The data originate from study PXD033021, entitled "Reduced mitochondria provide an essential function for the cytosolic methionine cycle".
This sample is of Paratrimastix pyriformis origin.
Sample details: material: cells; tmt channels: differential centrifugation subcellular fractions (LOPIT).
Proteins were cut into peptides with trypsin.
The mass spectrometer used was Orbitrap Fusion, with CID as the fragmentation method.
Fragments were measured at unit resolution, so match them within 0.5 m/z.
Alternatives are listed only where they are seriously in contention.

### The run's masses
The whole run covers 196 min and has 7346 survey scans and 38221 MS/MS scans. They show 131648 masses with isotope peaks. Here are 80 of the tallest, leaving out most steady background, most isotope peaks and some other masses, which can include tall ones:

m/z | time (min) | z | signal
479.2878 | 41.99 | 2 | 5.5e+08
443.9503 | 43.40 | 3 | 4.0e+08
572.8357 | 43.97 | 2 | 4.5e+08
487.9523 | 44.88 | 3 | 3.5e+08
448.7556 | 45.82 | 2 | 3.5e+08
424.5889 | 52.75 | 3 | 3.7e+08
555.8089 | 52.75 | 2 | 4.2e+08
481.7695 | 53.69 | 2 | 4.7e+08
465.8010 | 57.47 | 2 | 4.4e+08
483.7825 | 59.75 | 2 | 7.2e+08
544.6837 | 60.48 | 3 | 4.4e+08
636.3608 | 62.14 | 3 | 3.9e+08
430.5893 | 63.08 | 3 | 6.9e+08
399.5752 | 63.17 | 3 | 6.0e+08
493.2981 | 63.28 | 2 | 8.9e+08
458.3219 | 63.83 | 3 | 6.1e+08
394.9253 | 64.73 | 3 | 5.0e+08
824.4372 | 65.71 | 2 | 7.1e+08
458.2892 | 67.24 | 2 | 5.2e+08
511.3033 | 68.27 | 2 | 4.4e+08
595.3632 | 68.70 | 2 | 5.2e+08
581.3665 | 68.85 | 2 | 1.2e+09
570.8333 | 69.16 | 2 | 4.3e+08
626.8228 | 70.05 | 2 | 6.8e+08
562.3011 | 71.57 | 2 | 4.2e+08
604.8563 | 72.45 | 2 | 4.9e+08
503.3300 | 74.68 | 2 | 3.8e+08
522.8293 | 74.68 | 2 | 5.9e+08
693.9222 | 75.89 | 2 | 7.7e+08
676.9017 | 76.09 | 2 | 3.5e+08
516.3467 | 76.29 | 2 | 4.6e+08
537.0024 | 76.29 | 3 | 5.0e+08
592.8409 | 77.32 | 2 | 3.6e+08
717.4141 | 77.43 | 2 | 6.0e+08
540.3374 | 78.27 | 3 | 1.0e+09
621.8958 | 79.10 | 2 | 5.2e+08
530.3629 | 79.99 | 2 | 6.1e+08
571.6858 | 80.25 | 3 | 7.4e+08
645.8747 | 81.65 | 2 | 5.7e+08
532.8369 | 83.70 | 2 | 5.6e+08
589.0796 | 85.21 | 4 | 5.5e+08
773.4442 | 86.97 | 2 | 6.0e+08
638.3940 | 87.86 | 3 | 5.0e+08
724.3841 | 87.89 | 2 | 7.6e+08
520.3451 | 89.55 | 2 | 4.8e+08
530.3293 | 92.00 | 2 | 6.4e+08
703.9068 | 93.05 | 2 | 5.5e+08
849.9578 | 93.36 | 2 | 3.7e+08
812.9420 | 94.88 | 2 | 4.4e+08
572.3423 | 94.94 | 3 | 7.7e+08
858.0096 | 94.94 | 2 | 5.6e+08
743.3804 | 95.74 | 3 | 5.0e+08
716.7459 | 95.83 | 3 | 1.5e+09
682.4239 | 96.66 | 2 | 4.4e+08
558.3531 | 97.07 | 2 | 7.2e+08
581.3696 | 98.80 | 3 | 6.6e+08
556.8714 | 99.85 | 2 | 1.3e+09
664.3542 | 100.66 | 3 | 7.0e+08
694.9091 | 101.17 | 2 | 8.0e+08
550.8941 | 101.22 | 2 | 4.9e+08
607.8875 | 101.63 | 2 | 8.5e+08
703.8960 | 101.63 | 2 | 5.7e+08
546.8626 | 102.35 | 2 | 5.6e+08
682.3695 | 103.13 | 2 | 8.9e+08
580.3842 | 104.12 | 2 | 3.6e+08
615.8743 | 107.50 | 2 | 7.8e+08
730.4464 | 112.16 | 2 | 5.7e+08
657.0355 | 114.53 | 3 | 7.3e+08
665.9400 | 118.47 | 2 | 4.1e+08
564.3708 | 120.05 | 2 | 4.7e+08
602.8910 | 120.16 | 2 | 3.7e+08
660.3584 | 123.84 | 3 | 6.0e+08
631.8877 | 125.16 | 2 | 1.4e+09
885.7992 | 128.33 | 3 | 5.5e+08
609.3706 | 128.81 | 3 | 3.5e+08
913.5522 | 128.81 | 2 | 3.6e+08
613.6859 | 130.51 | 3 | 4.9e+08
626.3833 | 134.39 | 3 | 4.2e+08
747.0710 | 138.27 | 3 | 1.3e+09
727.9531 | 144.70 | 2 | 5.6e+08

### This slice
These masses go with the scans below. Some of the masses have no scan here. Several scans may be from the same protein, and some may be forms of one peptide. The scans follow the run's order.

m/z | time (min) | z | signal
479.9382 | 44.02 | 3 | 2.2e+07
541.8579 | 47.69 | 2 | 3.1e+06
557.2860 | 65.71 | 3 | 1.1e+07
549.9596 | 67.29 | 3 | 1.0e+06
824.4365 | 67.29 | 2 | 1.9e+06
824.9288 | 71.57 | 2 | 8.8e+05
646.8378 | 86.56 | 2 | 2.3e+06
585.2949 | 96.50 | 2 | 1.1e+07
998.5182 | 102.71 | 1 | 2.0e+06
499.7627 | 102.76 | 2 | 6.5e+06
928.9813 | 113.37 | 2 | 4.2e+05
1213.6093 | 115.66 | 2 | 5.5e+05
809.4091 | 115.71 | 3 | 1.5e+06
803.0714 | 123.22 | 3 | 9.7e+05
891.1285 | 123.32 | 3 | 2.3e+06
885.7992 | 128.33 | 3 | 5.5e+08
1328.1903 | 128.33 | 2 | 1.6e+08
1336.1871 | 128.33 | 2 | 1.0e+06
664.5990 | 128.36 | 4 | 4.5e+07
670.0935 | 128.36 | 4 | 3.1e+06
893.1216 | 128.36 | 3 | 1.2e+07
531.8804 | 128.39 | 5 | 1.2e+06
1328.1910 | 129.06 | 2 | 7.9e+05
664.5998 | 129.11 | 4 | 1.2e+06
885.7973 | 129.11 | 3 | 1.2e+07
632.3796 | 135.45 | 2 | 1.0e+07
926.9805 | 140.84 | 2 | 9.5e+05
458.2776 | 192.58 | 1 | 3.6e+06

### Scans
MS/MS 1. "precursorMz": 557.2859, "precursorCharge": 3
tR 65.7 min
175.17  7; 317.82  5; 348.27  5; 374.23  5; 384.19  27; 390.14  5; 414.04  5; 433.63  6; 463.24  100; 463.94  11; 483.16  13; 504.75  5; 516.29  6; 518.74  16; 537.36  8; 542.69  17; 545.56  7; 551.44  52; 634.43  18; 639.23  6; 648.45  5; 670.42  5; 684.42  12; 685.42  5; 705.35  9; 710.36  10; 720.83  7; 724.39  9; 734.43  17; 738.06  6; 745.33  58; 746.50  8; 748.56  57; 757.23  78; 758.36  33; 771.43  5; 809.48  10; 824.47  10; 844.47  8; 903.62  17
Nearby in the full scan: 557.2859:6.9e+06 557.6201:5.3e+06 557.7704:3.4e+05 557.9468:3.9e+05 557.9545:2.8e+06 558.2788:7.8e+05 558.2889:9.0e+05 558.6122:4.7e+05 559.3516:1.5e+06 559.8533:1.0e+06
Plausible peptides: no reliable match

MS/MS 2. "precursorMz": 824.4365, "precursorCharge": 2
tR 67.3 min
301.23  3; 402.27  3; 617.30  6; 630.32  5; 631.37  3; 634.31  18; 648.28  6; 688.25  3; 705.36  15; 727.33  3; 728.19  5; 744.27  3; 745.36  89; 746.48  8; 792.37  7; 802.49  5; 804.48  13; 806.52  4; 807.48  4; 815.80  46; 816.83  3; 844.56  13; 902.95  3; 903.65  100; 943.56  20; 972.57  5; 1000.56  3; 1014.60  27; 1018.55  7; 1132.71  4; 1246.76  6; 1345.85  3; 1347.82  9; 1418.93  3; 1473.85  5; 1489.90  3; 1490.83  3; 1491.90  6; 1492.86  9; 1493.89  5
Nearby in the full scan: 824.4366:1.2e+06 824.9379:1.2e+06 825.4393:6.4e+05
Plausible peptides:
1) [TMT6plex]-ATNNDVVAPYAQR (99%)
From: Glutamate dehydrogenase (PAPYR_6291, A0ABQ8UHX7)
Peak assignments:
634.31: y5
705.36: y6
804.48: y7
903.65: y8
1018.55: y9
1132.71: y10
1347.82: y12
301.23: b1
402.27: b2
630.32: b4
745.36: b5
844.56: b6
943.56: b7
1014.60: b8
1345.85: b11
1473.85: b12
617.30: y5-NH3
688.25: y6-NH3
1000.56: y9-H2O
727.33: b5-H2O
728.19: b5-NH3
815.80: prec-H2O^2
746.48: b5+i

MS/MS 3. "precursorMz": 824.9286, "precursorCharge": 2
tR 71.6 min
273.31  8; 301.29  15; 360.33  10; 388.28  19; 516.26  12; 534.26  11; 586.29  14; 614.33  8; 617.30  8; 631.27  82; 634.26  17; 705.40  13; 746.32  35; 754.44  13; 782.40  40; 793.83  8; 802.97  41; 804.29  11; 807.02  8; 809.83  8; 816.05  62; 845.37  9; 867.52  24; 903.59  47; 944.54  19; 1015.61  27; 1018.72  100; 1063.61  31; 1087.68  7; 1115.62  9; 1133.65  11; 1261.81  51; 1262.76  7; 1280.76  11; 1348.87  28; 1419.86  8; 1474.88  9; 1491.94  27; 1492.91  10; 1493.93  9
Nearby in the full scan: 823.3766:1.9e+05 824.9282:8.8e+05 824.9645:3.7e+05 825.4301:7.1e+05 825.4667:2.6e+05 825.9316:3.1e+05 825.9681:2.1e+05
Relative to scan 2, this peptide measures about 0.98 Da heavier. Recurring here: that scan's b1, y5, y6, y7, y8 and y9.
Plausible peptides:
1) [TMT6plex]-ATNN[Deamidated]DVVAPYAQR (99%)
From: Glutamate dehydrogenase (PAPYR_6291, A0ABQ8UHX7)
Peak assignments:
634.26: y5
705.40: y6
804.29: y7
903.59: y8
1018.72: y9
1133.65: y10
1348.87: y12
301.29: b1
516.26: b3
631.27: b4
746.32: b5
845.37: b6
944.54: b7
1015.61: b8
1474.88: b12
617.30: y5-NH3
1115.62: y10-H2O
614.33: b4-NH3
273.31: a1
816.05: prec-H2O^2

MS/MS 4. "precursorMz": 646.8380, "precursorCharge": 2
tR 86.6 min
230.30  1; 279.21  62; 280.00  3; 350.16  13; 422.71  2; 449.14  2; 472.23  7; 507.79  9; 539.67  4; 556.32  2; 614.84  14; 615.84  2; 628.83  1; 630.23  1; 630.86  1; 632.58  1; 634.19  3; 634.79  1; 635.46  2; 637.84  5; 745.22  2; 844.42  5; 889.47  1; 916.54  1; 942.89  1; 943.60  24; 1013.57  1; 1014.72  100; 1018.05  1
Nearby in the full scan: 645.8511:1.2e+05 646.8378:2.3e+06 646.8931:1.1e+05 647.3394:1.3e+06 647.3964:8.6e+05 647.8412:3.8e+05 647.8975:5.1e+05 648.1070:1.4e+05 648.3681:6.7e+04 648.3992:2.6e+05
Compared with scan 2, this peptide measures about 355.20 Da lighter. The peaks in common include scan 2's b6, b7 and b8. Shifted by that mass: scan 2's y5 to 279.21 (y2 here), y6 to 350.16 (y3 here).
Plausible peptides:
1) [TMT6plex]-ATNNDVVAPY (99%)
From: Glutamate dehydrogenase (PAPYR_6291, A0ABQ8UHX7)
Peak assignments:
279.21: y2
350.16: y3
844.42: b6
943.60: b7
1014.72: b8
637.84: prec-H2O^2

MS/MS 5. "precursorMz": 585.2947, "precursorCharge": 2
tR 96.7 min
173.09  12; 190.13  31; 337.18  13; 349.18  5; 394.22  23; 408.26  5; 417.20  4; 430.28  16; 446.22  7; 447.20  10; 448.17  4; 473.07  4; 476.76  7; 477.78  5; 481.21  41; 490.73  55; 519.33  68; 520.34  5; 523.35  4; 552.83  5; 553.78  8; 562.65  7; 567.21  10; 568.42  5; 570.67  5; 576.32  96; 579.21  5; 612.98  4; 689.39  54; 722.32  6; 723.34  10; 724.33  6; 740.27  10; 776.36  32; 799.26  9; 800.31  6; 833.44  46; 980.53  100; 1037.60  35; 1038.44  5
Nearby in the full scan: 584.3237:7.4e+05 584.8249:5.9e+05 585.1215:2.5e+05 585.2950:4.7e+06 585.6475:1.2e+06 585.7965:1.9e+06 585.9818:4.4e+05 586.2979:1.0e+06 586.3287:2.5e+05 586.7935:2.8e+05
Plausible peptides:
1) [TMT6plex]-TVC[Carbamidomethyl]VSGFGN (99%)
From: Glutamate dehydrogenase (PAPYR_6291, A0ABQ8UHX7)
Peak assignments:
190.13: y2
337.18: y3
394.22: y4
481.21: y5
740.27: y7
430.28: b2
689.39: b4
776.36: b5
833.44: b6
980.53: b7
1037.60: b8
173.09: y2-NH3
722.32: y7-H2O
723.34: y7-NH3
576.32: prec-H2O^2
724.33: y7-NH3+i
1038.44: b8+i

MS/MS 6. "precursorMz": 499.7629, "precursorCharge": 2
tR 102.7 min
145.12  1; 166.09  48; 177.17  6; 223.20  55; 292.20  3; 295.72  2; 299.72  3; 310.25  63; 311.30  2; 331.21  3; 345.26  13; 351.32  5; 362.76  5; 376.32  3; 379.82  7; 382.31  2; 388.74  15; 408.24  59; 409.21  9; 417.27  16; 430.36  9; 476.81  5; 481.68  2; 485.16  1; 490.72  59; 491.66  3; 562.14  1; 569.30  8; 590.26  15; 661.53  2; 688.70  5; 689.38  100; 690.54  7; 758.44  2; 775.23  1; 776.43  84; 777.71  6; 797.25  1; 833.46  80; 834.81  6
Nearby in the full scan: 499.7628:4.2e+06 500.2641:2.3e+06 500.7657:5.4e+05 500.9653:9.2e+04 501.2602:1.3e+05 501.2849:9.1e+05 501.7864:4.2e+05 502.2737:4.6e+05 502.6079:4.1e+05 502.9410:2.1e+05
Against scan 5, the neutral mass is about 171.06 Da lighter. Recurring here: that scan's b2, b4, b5 and b6. Shifted by that mass: that scan's y3 to 166.09 (y1 here), y4 to 223.20 (y2 here), y5 to 310.25 (y3 here), y7 to 569.30 (y5 here).
Plausible peptides:
1) [TMT6plex]-TVC[Carbamidomethyl]VSGF (99%)
From: Glutamate dehydrogenase (PAPYR_6291, A0ABQ8UHX7)
Peak assignments:
166.09: y1
223.20: y2
310.25: y3
409.21: y4
569.30: y5
331.21: b1
430.36: b2
590.26: b3
689.38: b4
776.43: b5
833.46: b6
292.20: y3-H2O
758.44: b5-H2O
490.72: prec-H2O^2
690.54: b4+i

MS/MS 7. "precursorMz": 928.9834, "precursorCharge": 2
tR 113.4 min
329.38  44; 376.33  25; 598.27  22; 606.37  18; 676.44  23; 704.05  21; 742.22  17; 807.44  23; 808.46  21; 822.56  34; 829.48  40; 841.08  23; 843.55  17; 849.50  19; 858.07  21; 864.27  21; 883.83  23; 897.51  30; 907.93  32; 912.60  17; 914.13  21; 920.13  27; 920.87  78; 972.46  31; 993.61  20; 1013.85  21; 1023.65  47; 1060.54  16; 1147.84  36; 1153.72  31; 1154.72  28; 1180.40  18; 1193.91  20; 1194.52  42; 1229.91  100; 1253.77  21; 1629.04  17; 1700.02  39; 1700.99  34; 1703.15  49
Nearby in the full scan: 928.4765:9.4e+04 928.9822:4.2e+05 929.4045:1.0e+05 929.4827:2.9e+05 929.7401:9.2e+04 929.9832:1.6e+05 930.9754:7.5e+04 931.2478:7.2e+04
Plausible peptides:
1) [TMT6plex]-GFGNVC[Carbamidomethyl]WGTC[Carbamidomethyl]LK[TMT6plex] (55%)
From: Glutamate dehydrogenase (PAPYR_6291, A0ABQ8UHX7), if the peptide is right
Peak assignments:
376.33: y1
807.44: y5
993.61: y6
1153.72: y7
864.27: b6
676.44: a5
920.13: prec-H2O^2
920.87: prec-NH3^2
1154.72: y7+i

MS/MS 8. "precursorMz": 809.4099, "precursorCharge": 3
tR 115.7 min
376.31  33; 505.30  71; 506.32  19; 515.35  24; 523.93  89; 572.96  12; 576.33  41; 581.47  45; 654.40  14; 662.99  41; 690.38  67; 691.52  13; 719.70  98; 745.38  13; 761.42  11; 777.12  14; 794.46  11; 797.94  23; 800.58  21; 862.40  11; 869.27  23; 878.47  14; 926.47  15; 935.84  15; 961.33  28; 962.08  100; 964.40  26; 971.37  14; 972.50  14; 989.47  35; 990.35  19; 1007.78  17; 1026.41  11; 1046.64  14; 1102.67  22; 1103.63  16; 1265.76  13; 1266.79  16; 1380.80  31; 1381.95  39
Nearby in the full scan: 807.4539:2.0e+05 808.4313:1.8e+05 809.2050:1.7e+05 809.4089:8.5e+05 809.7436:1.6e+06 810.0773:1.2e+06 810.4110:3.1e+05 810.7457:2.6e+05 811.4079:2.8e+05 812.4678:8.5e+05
Plausible peptides:
1) VVTISGPDGYIYDPAGMNAEK[TMT6plex] (99%)
From: Glutamate dehydrogenase (PAPYR_6291, A0ABQ8UHX7)
Peak assignments:
376.31: y1
505.30: y2
576.33: y3
690.38: y4
878.47: y6
1046.64: y8
523.93: y8^2
581.47: y9^2
662.99: y10^2
719.70: y11^2
935.84: y15^2
964.40: y16^2
1007.78: y17^2
654.40: b7
989.47: b10
1102.67: b11
1265.76: b12
1380.80: b13
869.27: b17^2
961.33: b19^2
1026.41: b20^2
794.46: b16-H2O^2
506.32: y2+i
691.52: y4+i
990.35: b10+i
1103.63: b11+i

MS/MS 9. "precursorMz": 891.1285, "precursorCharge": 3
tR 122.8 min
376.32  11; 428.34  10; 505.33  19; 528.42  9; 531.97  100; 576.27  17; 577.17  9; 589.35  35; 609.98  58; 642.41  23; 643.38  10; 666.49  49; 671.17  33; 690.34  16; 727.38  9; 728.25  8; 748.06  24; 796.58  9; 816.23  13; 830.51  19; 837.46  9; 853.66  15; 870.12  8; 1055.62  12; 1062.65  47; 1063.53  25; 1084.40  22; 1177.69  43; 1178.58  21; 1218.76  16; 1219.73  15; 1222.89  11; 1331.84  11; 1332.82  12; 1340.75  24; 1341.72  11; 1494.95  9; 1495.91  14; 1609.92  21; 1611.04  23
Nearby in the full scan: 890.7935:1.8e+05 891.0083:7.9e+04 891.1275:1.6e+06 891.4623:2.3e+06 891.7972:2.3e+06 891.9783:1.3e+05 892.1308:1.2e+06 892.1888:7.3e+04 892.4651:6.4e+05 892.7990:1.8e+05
Compared with scan 8, the neutral mass is about 245.16 Da heavier. Recurring here: that scan's y1, y2, y3 and y4. Shifted by that mass, divided by the ion's charge: that scan's b19^2 to 1084.40.
Plausible peptides:
1) [TMT6plex]-VVTISGPDGYIYDPAGM[Oxidation]NAEK[TMT6plex] (99%)
From: Glutamate dehydrogenase (PAPYR_6291, A0ABQ8UHX7)
Peak assignments:
376.32: y1
505.33: y2
576.27: y3
690.34: y4
837.46: y5
1062.65: y8
531.97: y8^2
1177.69: y9
589.35: y9^2
1340.75: y10
671.17: y10^2
727.38: y11^2
428.34: b2
642.41: b4
1055.62: b9
528.42: b9^2
1218.76: b10
609.98: b10^2
1331.84: b11
666.49: b11^2
1494.95: b12
748.06: b12^2
1609.92: b13
1084.40: b19^2
796.58: b13-H2O^2
643.38: b4+i
1063.53: y8+i
1178.58: y9+i
1219.73: b10+i
1332.82: b11+i
1341.72: y10+i
1611.04: b13+i

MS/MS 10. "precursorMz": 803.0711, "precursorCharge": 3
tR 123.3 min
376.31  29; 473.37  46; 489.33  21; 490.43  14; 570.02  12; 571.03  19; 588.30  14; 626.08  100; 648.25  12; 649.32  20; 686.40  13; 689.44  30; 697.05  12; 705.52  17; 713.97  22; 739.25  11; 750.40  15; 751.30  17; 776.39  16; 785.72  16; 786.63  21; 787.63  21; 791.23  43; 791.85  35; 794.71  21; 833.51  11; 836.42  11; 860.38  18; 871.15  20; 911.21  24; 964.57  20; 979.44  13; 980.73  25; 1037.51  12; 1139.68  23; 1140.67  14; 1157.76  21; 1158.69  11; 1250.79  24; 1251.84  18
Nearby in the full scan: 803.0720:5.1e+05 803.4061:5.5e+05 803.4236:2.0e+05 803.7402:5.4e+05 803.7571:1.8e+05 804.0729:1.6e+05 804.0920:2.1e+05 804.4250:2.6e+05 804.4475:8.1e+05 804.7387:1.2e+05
Relative to scan 5, the neutral mass is about 1237.62 Da heavier. Recurring here: scan 5's b4, b5, b6 and b8.
Plausible peptides:
1) [TMT6plex]-TVC[Carbamidomethyl]VSGFGNVC[Carbamidomethyl]W[Trp->Kynurenin]GTC[Carbamidomethyl]LK[TMT6plex] (85%)
From: Glutamate dehydrogenase (PAPYR_6291, A0ABQ8UHX7)
Peak assignments:
376.31: y1
489.33: y2
649.32: y3
750.40: y4
1157.76: y7
860.38: y13^2
689.44: b4
776.39: b5
833.51: b6
1037.51: b8
1250.79: b10
626.08: b10^2
1139.68: y7-H2O
697.05: b11-H2O^2
791.85: b12-H2O^2
871.15: b14-H2O^2
1140.67: y7-H2O+i
1158.69: y7+i
1251.84: b10+i

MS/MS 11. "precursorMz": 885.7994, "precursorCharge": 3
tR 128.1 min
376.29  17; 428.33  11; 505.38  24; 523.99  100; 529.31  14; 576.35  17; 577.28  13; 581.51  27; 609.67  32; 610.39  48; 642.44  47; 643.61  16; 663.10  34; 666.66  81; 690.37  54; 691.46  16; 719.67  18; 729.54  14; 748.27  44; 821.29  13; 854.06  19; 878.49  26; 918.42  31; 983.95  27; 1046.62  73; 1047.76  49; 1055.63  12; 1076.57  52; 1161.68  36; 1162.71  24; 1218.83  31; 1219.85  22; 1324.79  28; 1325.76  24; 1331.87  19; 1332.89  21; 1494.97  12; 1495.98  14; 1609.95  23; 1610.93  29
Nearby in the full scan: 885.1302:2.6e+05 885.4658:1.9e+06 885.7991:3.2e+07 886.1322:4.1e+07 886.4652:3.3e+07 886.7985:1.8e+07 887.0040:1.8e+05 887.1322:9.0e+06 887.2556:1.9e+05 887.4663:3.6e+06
Against scan 8, the neutral mass is about 229.17 Da heavier. Shared peaks include that scan's y3, y4, y6, y8, y8^2, y9^2, y10^2 and y11^2. Shifted by that mass, divided by the ion's charge: that scan's b10 to 1218.83, b11 to 1331.87, b12 to 1494.97, b13 to 1609.95, b17^2 to 983.95.
Plausible peptides:
1) [TMT6plex]-VVTISGPDGYIYDPAGMNAEK[TMT6plex] (99%)
From: Glutamate dehydrogenase (PAPYR_6291, A0ABQ8UHX7)
Peak assignments:
376.29: y1
505.38: y2
576.35: y3
690.37: y4
878.49: y6
1046.62: y8
523.99: y8^2
1161.68: y9
581.51: y9^2
1324.79: y10
663.10: y10^2
719.67: y11^2
428.33: b2
529.31: b3
642.44: b4
729.54: b5
1055.63: b9
1218.83: b10
609.67: b10^2
1331.87: b11
666.66: b11^2
1494.97: b12
748.27: b12^2
1609.95: b13
854.06: b14^2
918.42: b16^2
983.95: b17^2
821.29: y5 or y13-NH3^2
643.61: b4+i
691.46: y4+i
1047.76: y8+i
1162.71: y9+i
1219.85: b10+i
1325.76: y10+i
1495.98: b12+i
1610.93: b13+i

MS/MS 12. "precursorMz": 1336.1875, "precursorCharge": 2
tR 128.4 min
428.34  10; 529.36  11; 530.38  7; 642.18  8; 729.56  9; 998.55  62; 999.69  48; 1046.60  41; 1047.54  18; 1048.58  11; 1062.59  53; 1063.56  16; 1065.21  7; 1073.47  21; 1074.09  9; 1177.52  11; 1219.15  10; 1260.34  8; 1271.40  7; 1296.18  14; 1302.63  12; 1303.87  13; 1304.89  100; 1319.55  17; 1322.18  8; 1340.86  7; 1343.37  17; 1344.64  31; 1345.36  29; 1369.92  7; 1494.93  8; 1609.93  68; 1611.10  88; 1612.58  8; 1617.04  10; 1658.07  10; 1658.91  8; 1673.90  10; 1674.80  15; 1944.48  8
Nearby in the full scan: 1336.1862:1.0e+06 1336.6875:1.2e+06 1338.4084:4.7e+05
The same neutral mass as scan 9, at another charge, but 6 min later. Recurring here: scan 9's b2, b4, b12, b13, y8, y9 and y10.
Plausible peptides:
1) [TMT6plex]-VVTISGPDGYIYDPAGM[Oxidation]NAEK[TMT6plex] (99%)
From: Glutamate dehydrogenase (PAPYR_6291, A0ABQ8UHX7)
Peak assignments:
1062.59: y8
1177.52: y9
1340.86: y10
1617.04: y12
1673.90: y13
428.34: b2
529.36: b3
642.18: b4
729.56: b5
998.55: b8
1494.93: b12
1609.93: b13
1303.87: a11
999.69: b8+i
1063.56: y8+i

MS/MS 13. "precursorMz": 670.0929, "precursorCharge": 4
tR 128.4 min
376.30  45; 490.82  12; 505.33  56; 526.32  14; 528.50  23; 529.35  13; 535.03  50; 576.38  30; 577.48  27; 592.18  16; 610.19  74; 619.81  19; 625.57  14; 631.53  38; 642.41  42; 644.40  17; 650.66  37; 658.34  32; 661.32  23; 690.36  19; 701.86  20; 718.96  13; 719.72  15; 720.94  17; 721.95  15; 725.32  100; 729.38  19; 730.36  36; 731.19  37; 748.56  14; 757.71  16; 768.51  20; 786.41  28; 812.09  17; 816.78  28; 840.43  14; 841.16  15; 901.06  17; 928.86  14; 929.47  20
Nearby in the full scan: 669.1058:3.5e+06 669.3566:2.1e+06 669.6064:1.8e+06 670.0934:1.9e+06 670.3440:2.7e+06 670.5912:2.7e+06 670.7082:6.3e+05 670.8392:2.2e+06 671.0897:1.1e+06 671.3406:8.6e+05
Compared with scan 11, this peptide measures about 21.97 Da heavier. Recurring here: that scan's b4, b5, y1, y2, y3 and y4. Shifted by that mass, divided by the ion's charge: that scan's b16^2 to 929.47, y11^2 to 730.36.
Plausible peptides:
1) [TMT6plex]-VVTISGPDGYIYDPAGMNAEK[TMT6plex], carrying a sodium ion in place of a proton (+21.982 Da) at an undetermined site (90%)
From: Glutamate dehydrogenase (PAPYR_6291, A0ABQ8UHX7)
Peak assignments:
376.30: y1
505.33: y2
576.38: y3
690.36: y4
730.36: y11^2
812.09: y12^2
840.43: y13^2
642.41: b4
729.38: b5
786.41: b6
610.19: b10^2
929.47: b16^2
768.51: b6-H2O

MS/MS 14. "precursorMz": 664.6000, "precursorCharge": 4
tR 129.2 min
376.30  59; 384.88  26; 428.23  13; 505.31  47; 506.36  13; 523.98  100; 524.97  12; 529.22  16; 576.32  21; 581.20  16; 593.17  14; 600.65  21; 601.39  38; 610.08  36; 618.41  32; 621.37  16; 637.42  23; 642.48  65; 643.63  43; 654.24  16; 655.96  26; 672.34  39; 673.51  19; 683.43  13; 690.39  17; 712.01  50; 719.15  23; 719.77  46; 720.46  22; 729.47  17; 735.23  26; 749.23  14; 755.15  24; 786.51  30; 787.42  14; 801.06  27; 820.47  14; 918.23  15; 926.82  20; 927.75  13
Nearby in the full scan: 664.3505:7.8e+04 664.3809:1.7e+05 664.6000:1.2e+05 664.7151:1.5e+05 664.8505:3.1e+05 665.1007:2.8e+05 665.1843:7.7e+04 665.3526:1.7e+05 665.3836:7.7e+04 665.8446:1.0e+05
Same neutral mass as scan 11, in a different charge state. Shared peaks include scan 11's b10^2, b16^2, y1, y2, y3, y4, y8^2 and y11^2.
Plausible peptides:
1) [TMT6plex]-VVTISGPDGYIYDPAGMNAEK[TMT6plex] (99%)
From: Glutamate dehydrogenase (PAPYR_6291, A0ABQ8UHX7)
Peak assignments:
376.30: y1
505.31: y2
576.32: y3
690.39: y4
523.98: y8^2
719.77: y11^2
801.06: y12^2
428.23: b2
529.22: b3
642.48: b4
729.47: b5
786.51: b6
610.08: b10^2
918.23: b16^2
506.36: y2+i
787.42: b6+i

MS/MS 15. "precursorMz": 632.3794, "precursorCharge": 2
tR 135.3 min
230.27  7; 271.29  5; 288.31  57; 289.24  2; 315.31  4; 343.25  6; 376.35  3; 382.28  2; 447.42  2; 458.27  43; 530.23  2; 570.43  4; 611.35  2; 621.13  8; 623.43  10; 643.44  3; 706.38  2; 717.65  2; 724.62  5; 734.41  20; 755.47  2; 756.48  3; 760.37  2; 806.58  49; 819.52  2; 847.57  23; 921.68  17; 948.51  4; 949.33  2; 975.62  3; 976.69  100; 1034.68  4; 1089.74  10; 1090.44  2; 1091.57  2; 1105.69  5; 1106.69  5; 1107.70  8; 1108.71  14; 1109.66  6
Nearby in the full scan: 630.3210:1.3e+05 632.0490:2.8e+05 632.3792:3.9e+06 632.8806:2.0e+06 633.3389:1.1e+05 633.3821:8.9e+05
Plausible peptides:
1) [TMT6plex]-IN[Deamidated]YLLELR (99%)
From: Glutamate dehydrogenase (PAPYR_6291, A0ABQ8UHX7)
Peak assignments:
288.31: y2
530.23: y4
643.44: y5
806.58: y6
921.68: y7
343.25: b1
458.27: b2
621.13: b3
734.41: b4
847.57: b5
976.69: b6
1089.74: b7
271.29: y2-NH3
315.31: a1
623.43: prec-H2O^2

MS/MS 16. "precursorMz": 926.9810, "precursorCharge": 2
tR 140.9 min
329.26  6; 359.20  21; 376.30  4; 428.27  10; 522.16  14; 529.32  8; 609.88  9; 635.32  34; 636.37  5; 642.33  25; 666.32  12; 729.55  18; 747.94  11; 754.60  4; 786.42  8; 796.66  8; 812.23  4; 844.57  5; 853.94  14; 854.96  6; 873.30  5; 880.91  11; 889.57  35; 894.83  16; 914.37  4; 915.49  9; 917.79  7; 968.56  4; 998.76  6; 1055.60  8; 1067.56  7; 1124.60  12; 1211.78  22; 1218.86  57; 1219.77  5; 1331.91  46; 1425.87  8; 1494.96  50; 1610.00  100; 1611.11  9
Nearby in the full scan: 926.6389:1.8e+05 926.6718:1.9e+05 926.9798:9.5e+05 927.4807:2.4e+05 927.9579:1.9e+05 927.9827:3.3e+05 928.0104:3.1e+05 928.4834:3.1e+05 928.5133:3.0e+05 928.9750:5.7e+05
Relative to scan 14, the neutral mass is about 802.42 Da lighter. Shared peaks include that scan's b2, b3, b4, b5 and b6.
Plausible peptides:
1) [TMT6plex]-VVTISGPDGYIYDPAG (99%)
From: Glutamate dehydrogenase (PAPYR_6291, A0ABQ8UHX7)
Peak assignments:
359.20: y4
522.16: y5
635.32: y6
1067.56: y10
1124.60: y11
1211.78: y12
1425.87: y14
329.26: b1
428.27: b2
529.32: b3
642.33: b4
729.55: b5
786.42: b6
998.76: b8
1055.60: b9
1218.86: b10
1331.91: b11
1494.96: b12
1610.00: b13
636.37: y6+i
1219.77: b10+i
1611.11: b13+i

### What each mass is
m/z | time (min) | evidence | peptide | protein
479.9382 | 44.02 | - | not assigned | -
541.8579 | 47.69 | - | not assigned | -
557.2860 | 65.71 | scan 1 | not assigned | -
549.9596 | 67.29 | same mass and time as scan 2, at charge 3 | [TMT6plex]-ATNNDVVAPYAQR | Glutamate dehydrogenase (A0ABQ8UHX7)
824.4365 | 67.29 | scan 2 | [TMT6plex]-ATNNDVVAPYAQR | Glutamate dehydrogenase (A0ABQ8UHX7)
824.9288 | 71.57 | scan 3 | [TMT6plex]-ATNN[Deamidated]DVVAPYAQR | Glutamate dehydrogenase (A0ABQ8UHX7)
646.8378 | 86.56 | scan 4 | [TMT6plex]-ATNNDVVAPY | Glutamate dehydrogenase (A0ABQ8UHX7)
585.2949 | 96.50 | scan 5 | [TMT6plex]-TVC[Carbamidomethyl]VSGFGN | Glutamate dehydrogenase (A0ABQ8UHX7)
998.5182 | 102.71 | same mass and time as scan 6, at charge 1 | [TMT6plex]-TVC[Carbamidomethyl]VSGF | Glutamate dehydrogenase (A0ABQ8UHX7)
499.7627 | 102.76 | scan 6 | [TMT6plex]-TVC[Carbamidomethyl]VSGF | Glutamate dehydrogenase (A0ABQ8UHX7)
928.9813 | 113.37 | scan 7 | [TMT6plex]-GFGNVC[Carbamidomethyl]WGTC[Carbamidomethyl]LK[TMT6plex] (uncertain) | Glutamate dehydrogenase (A0ABQ8UHX7), if the peptide is right
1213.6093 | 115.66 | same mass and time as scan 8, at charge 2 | VVTISGPDGYIYDPAGMNAEK[TMT6plex] | Glutamate dehydrogenase (A0ABQ8UHX7)
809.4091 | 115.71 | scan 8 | VVTISGPDGYIYDPAGMNAEK[TMT6plex] | Glutamate dehydrogenase (A0ABQ8UHX7)
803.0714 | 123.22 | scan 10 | [TMT6plex]-TVC[Carbamidomethyl]VSGFGNVC[Carbamidomethyl]W[Trp->Kynurenin]GTC[Carbamidomethyl]LK[TMT6plex] | Glutamate dehydrogenase (A0ABQ8UHX7)
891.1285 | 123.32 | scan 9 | [TMT6plex]-VVTISGPDGYIYDPAGM[Oxidation]NAEK[TMT6plex] | Glutamate dehydrogenase (A0ABQ8UHX7)
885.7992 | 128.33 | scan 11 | [TMT6plex]-VVTISGPDGYIYDPAGMNAEK[TMT6plex] | Glutamate dehydrogenase (A0ABQ8UHX7)
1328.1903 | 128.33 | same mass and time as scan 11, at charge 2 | [TMT6plex]-VVTISGPDGYIYDPAGMNAEK[TMT6plex] | Glutamate dehydrogenase (A0ABQ8UHX7)
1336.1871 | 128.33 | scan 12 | [TMT6plex]-VVTISGPDGYIYDPAGM[Oxidation]NAEK[TMT6plex] | Glutamate dehydrogenase (A0ABQ8UHX7)
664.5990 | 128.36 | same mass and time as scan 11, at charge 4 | [TMT6plex]-VVTISGPDGYIYDPAGMNAEK[TMT6plex] | Glutamate dehydrogenase (A0ABQ8UHX7)
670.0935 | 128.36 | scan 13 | [TMT6plex]-VVTISGPDGYIYDPAGMNAEK[TMT6plex] with a sodium ion in place of a proton (+21.982 Da) (unlocalised) | Glutamate dehydrogenase (A0ABQ8UHX7)
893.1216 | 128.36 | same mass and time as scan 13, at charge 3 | [TMT6plex]-VVTISGPDGYIYDPAGMNAEK[TMT6plex] with a sodium ion in place of a proton (+21.982 Da); the site is not settled | Glutamate dehydrogenase (A0ABQ8UHX7)
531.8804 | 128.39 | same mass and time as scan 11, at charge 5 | [TMT6plex]-VVTISGPDGYIYDPAGMNAEK[TMT6plex] | Glutamate dehydrogenase (A0ABQ8UHX7)
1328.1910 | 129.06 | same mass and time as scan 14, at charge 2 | [TMT6plex]-VVTISGPDGYIYDPAGMNAEK[TMT6plex] | Glutamate dehydrogenase (A0ABQ8UHX7)
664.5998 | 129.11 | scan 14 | [TMT6plex]-VVTISGPDGYIYDPAGMNAEK[TMT6plex] | Glutamate dehydrogenase (A0ABQ8UHX7)
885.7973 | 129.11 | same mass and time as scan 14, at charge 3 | [TMT6plex]-VVTISGPDGYIYDPAGMNAEK[TMT6plex] | Glutamate dehydrogenase (A0ABQ8UHX7)
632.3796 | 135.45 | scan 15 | [TMT6plex]-IN[Deamidated]YLLELR | Glutamate dehydrogenase (A0ABQ8UHX7)
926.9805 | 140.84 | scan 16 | [TMT6plex]-VVTISGPDGYIYDPAG | Glutamate dehydrogenase (A0ABQ8UHX7)
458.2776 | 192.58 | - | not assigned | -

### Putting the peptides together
- Scans 2, 3, 4, 5, 6, 8, 9, 10, 11, 12, 13, 14, 15 and 16: 8 peptides of Glutamate dehydrogenase (PAPYR_6291, A0ABQ8UHX7). These scans cover residues 232-248 and 256-297 of its 447 residues. Scan 7 may belong here too.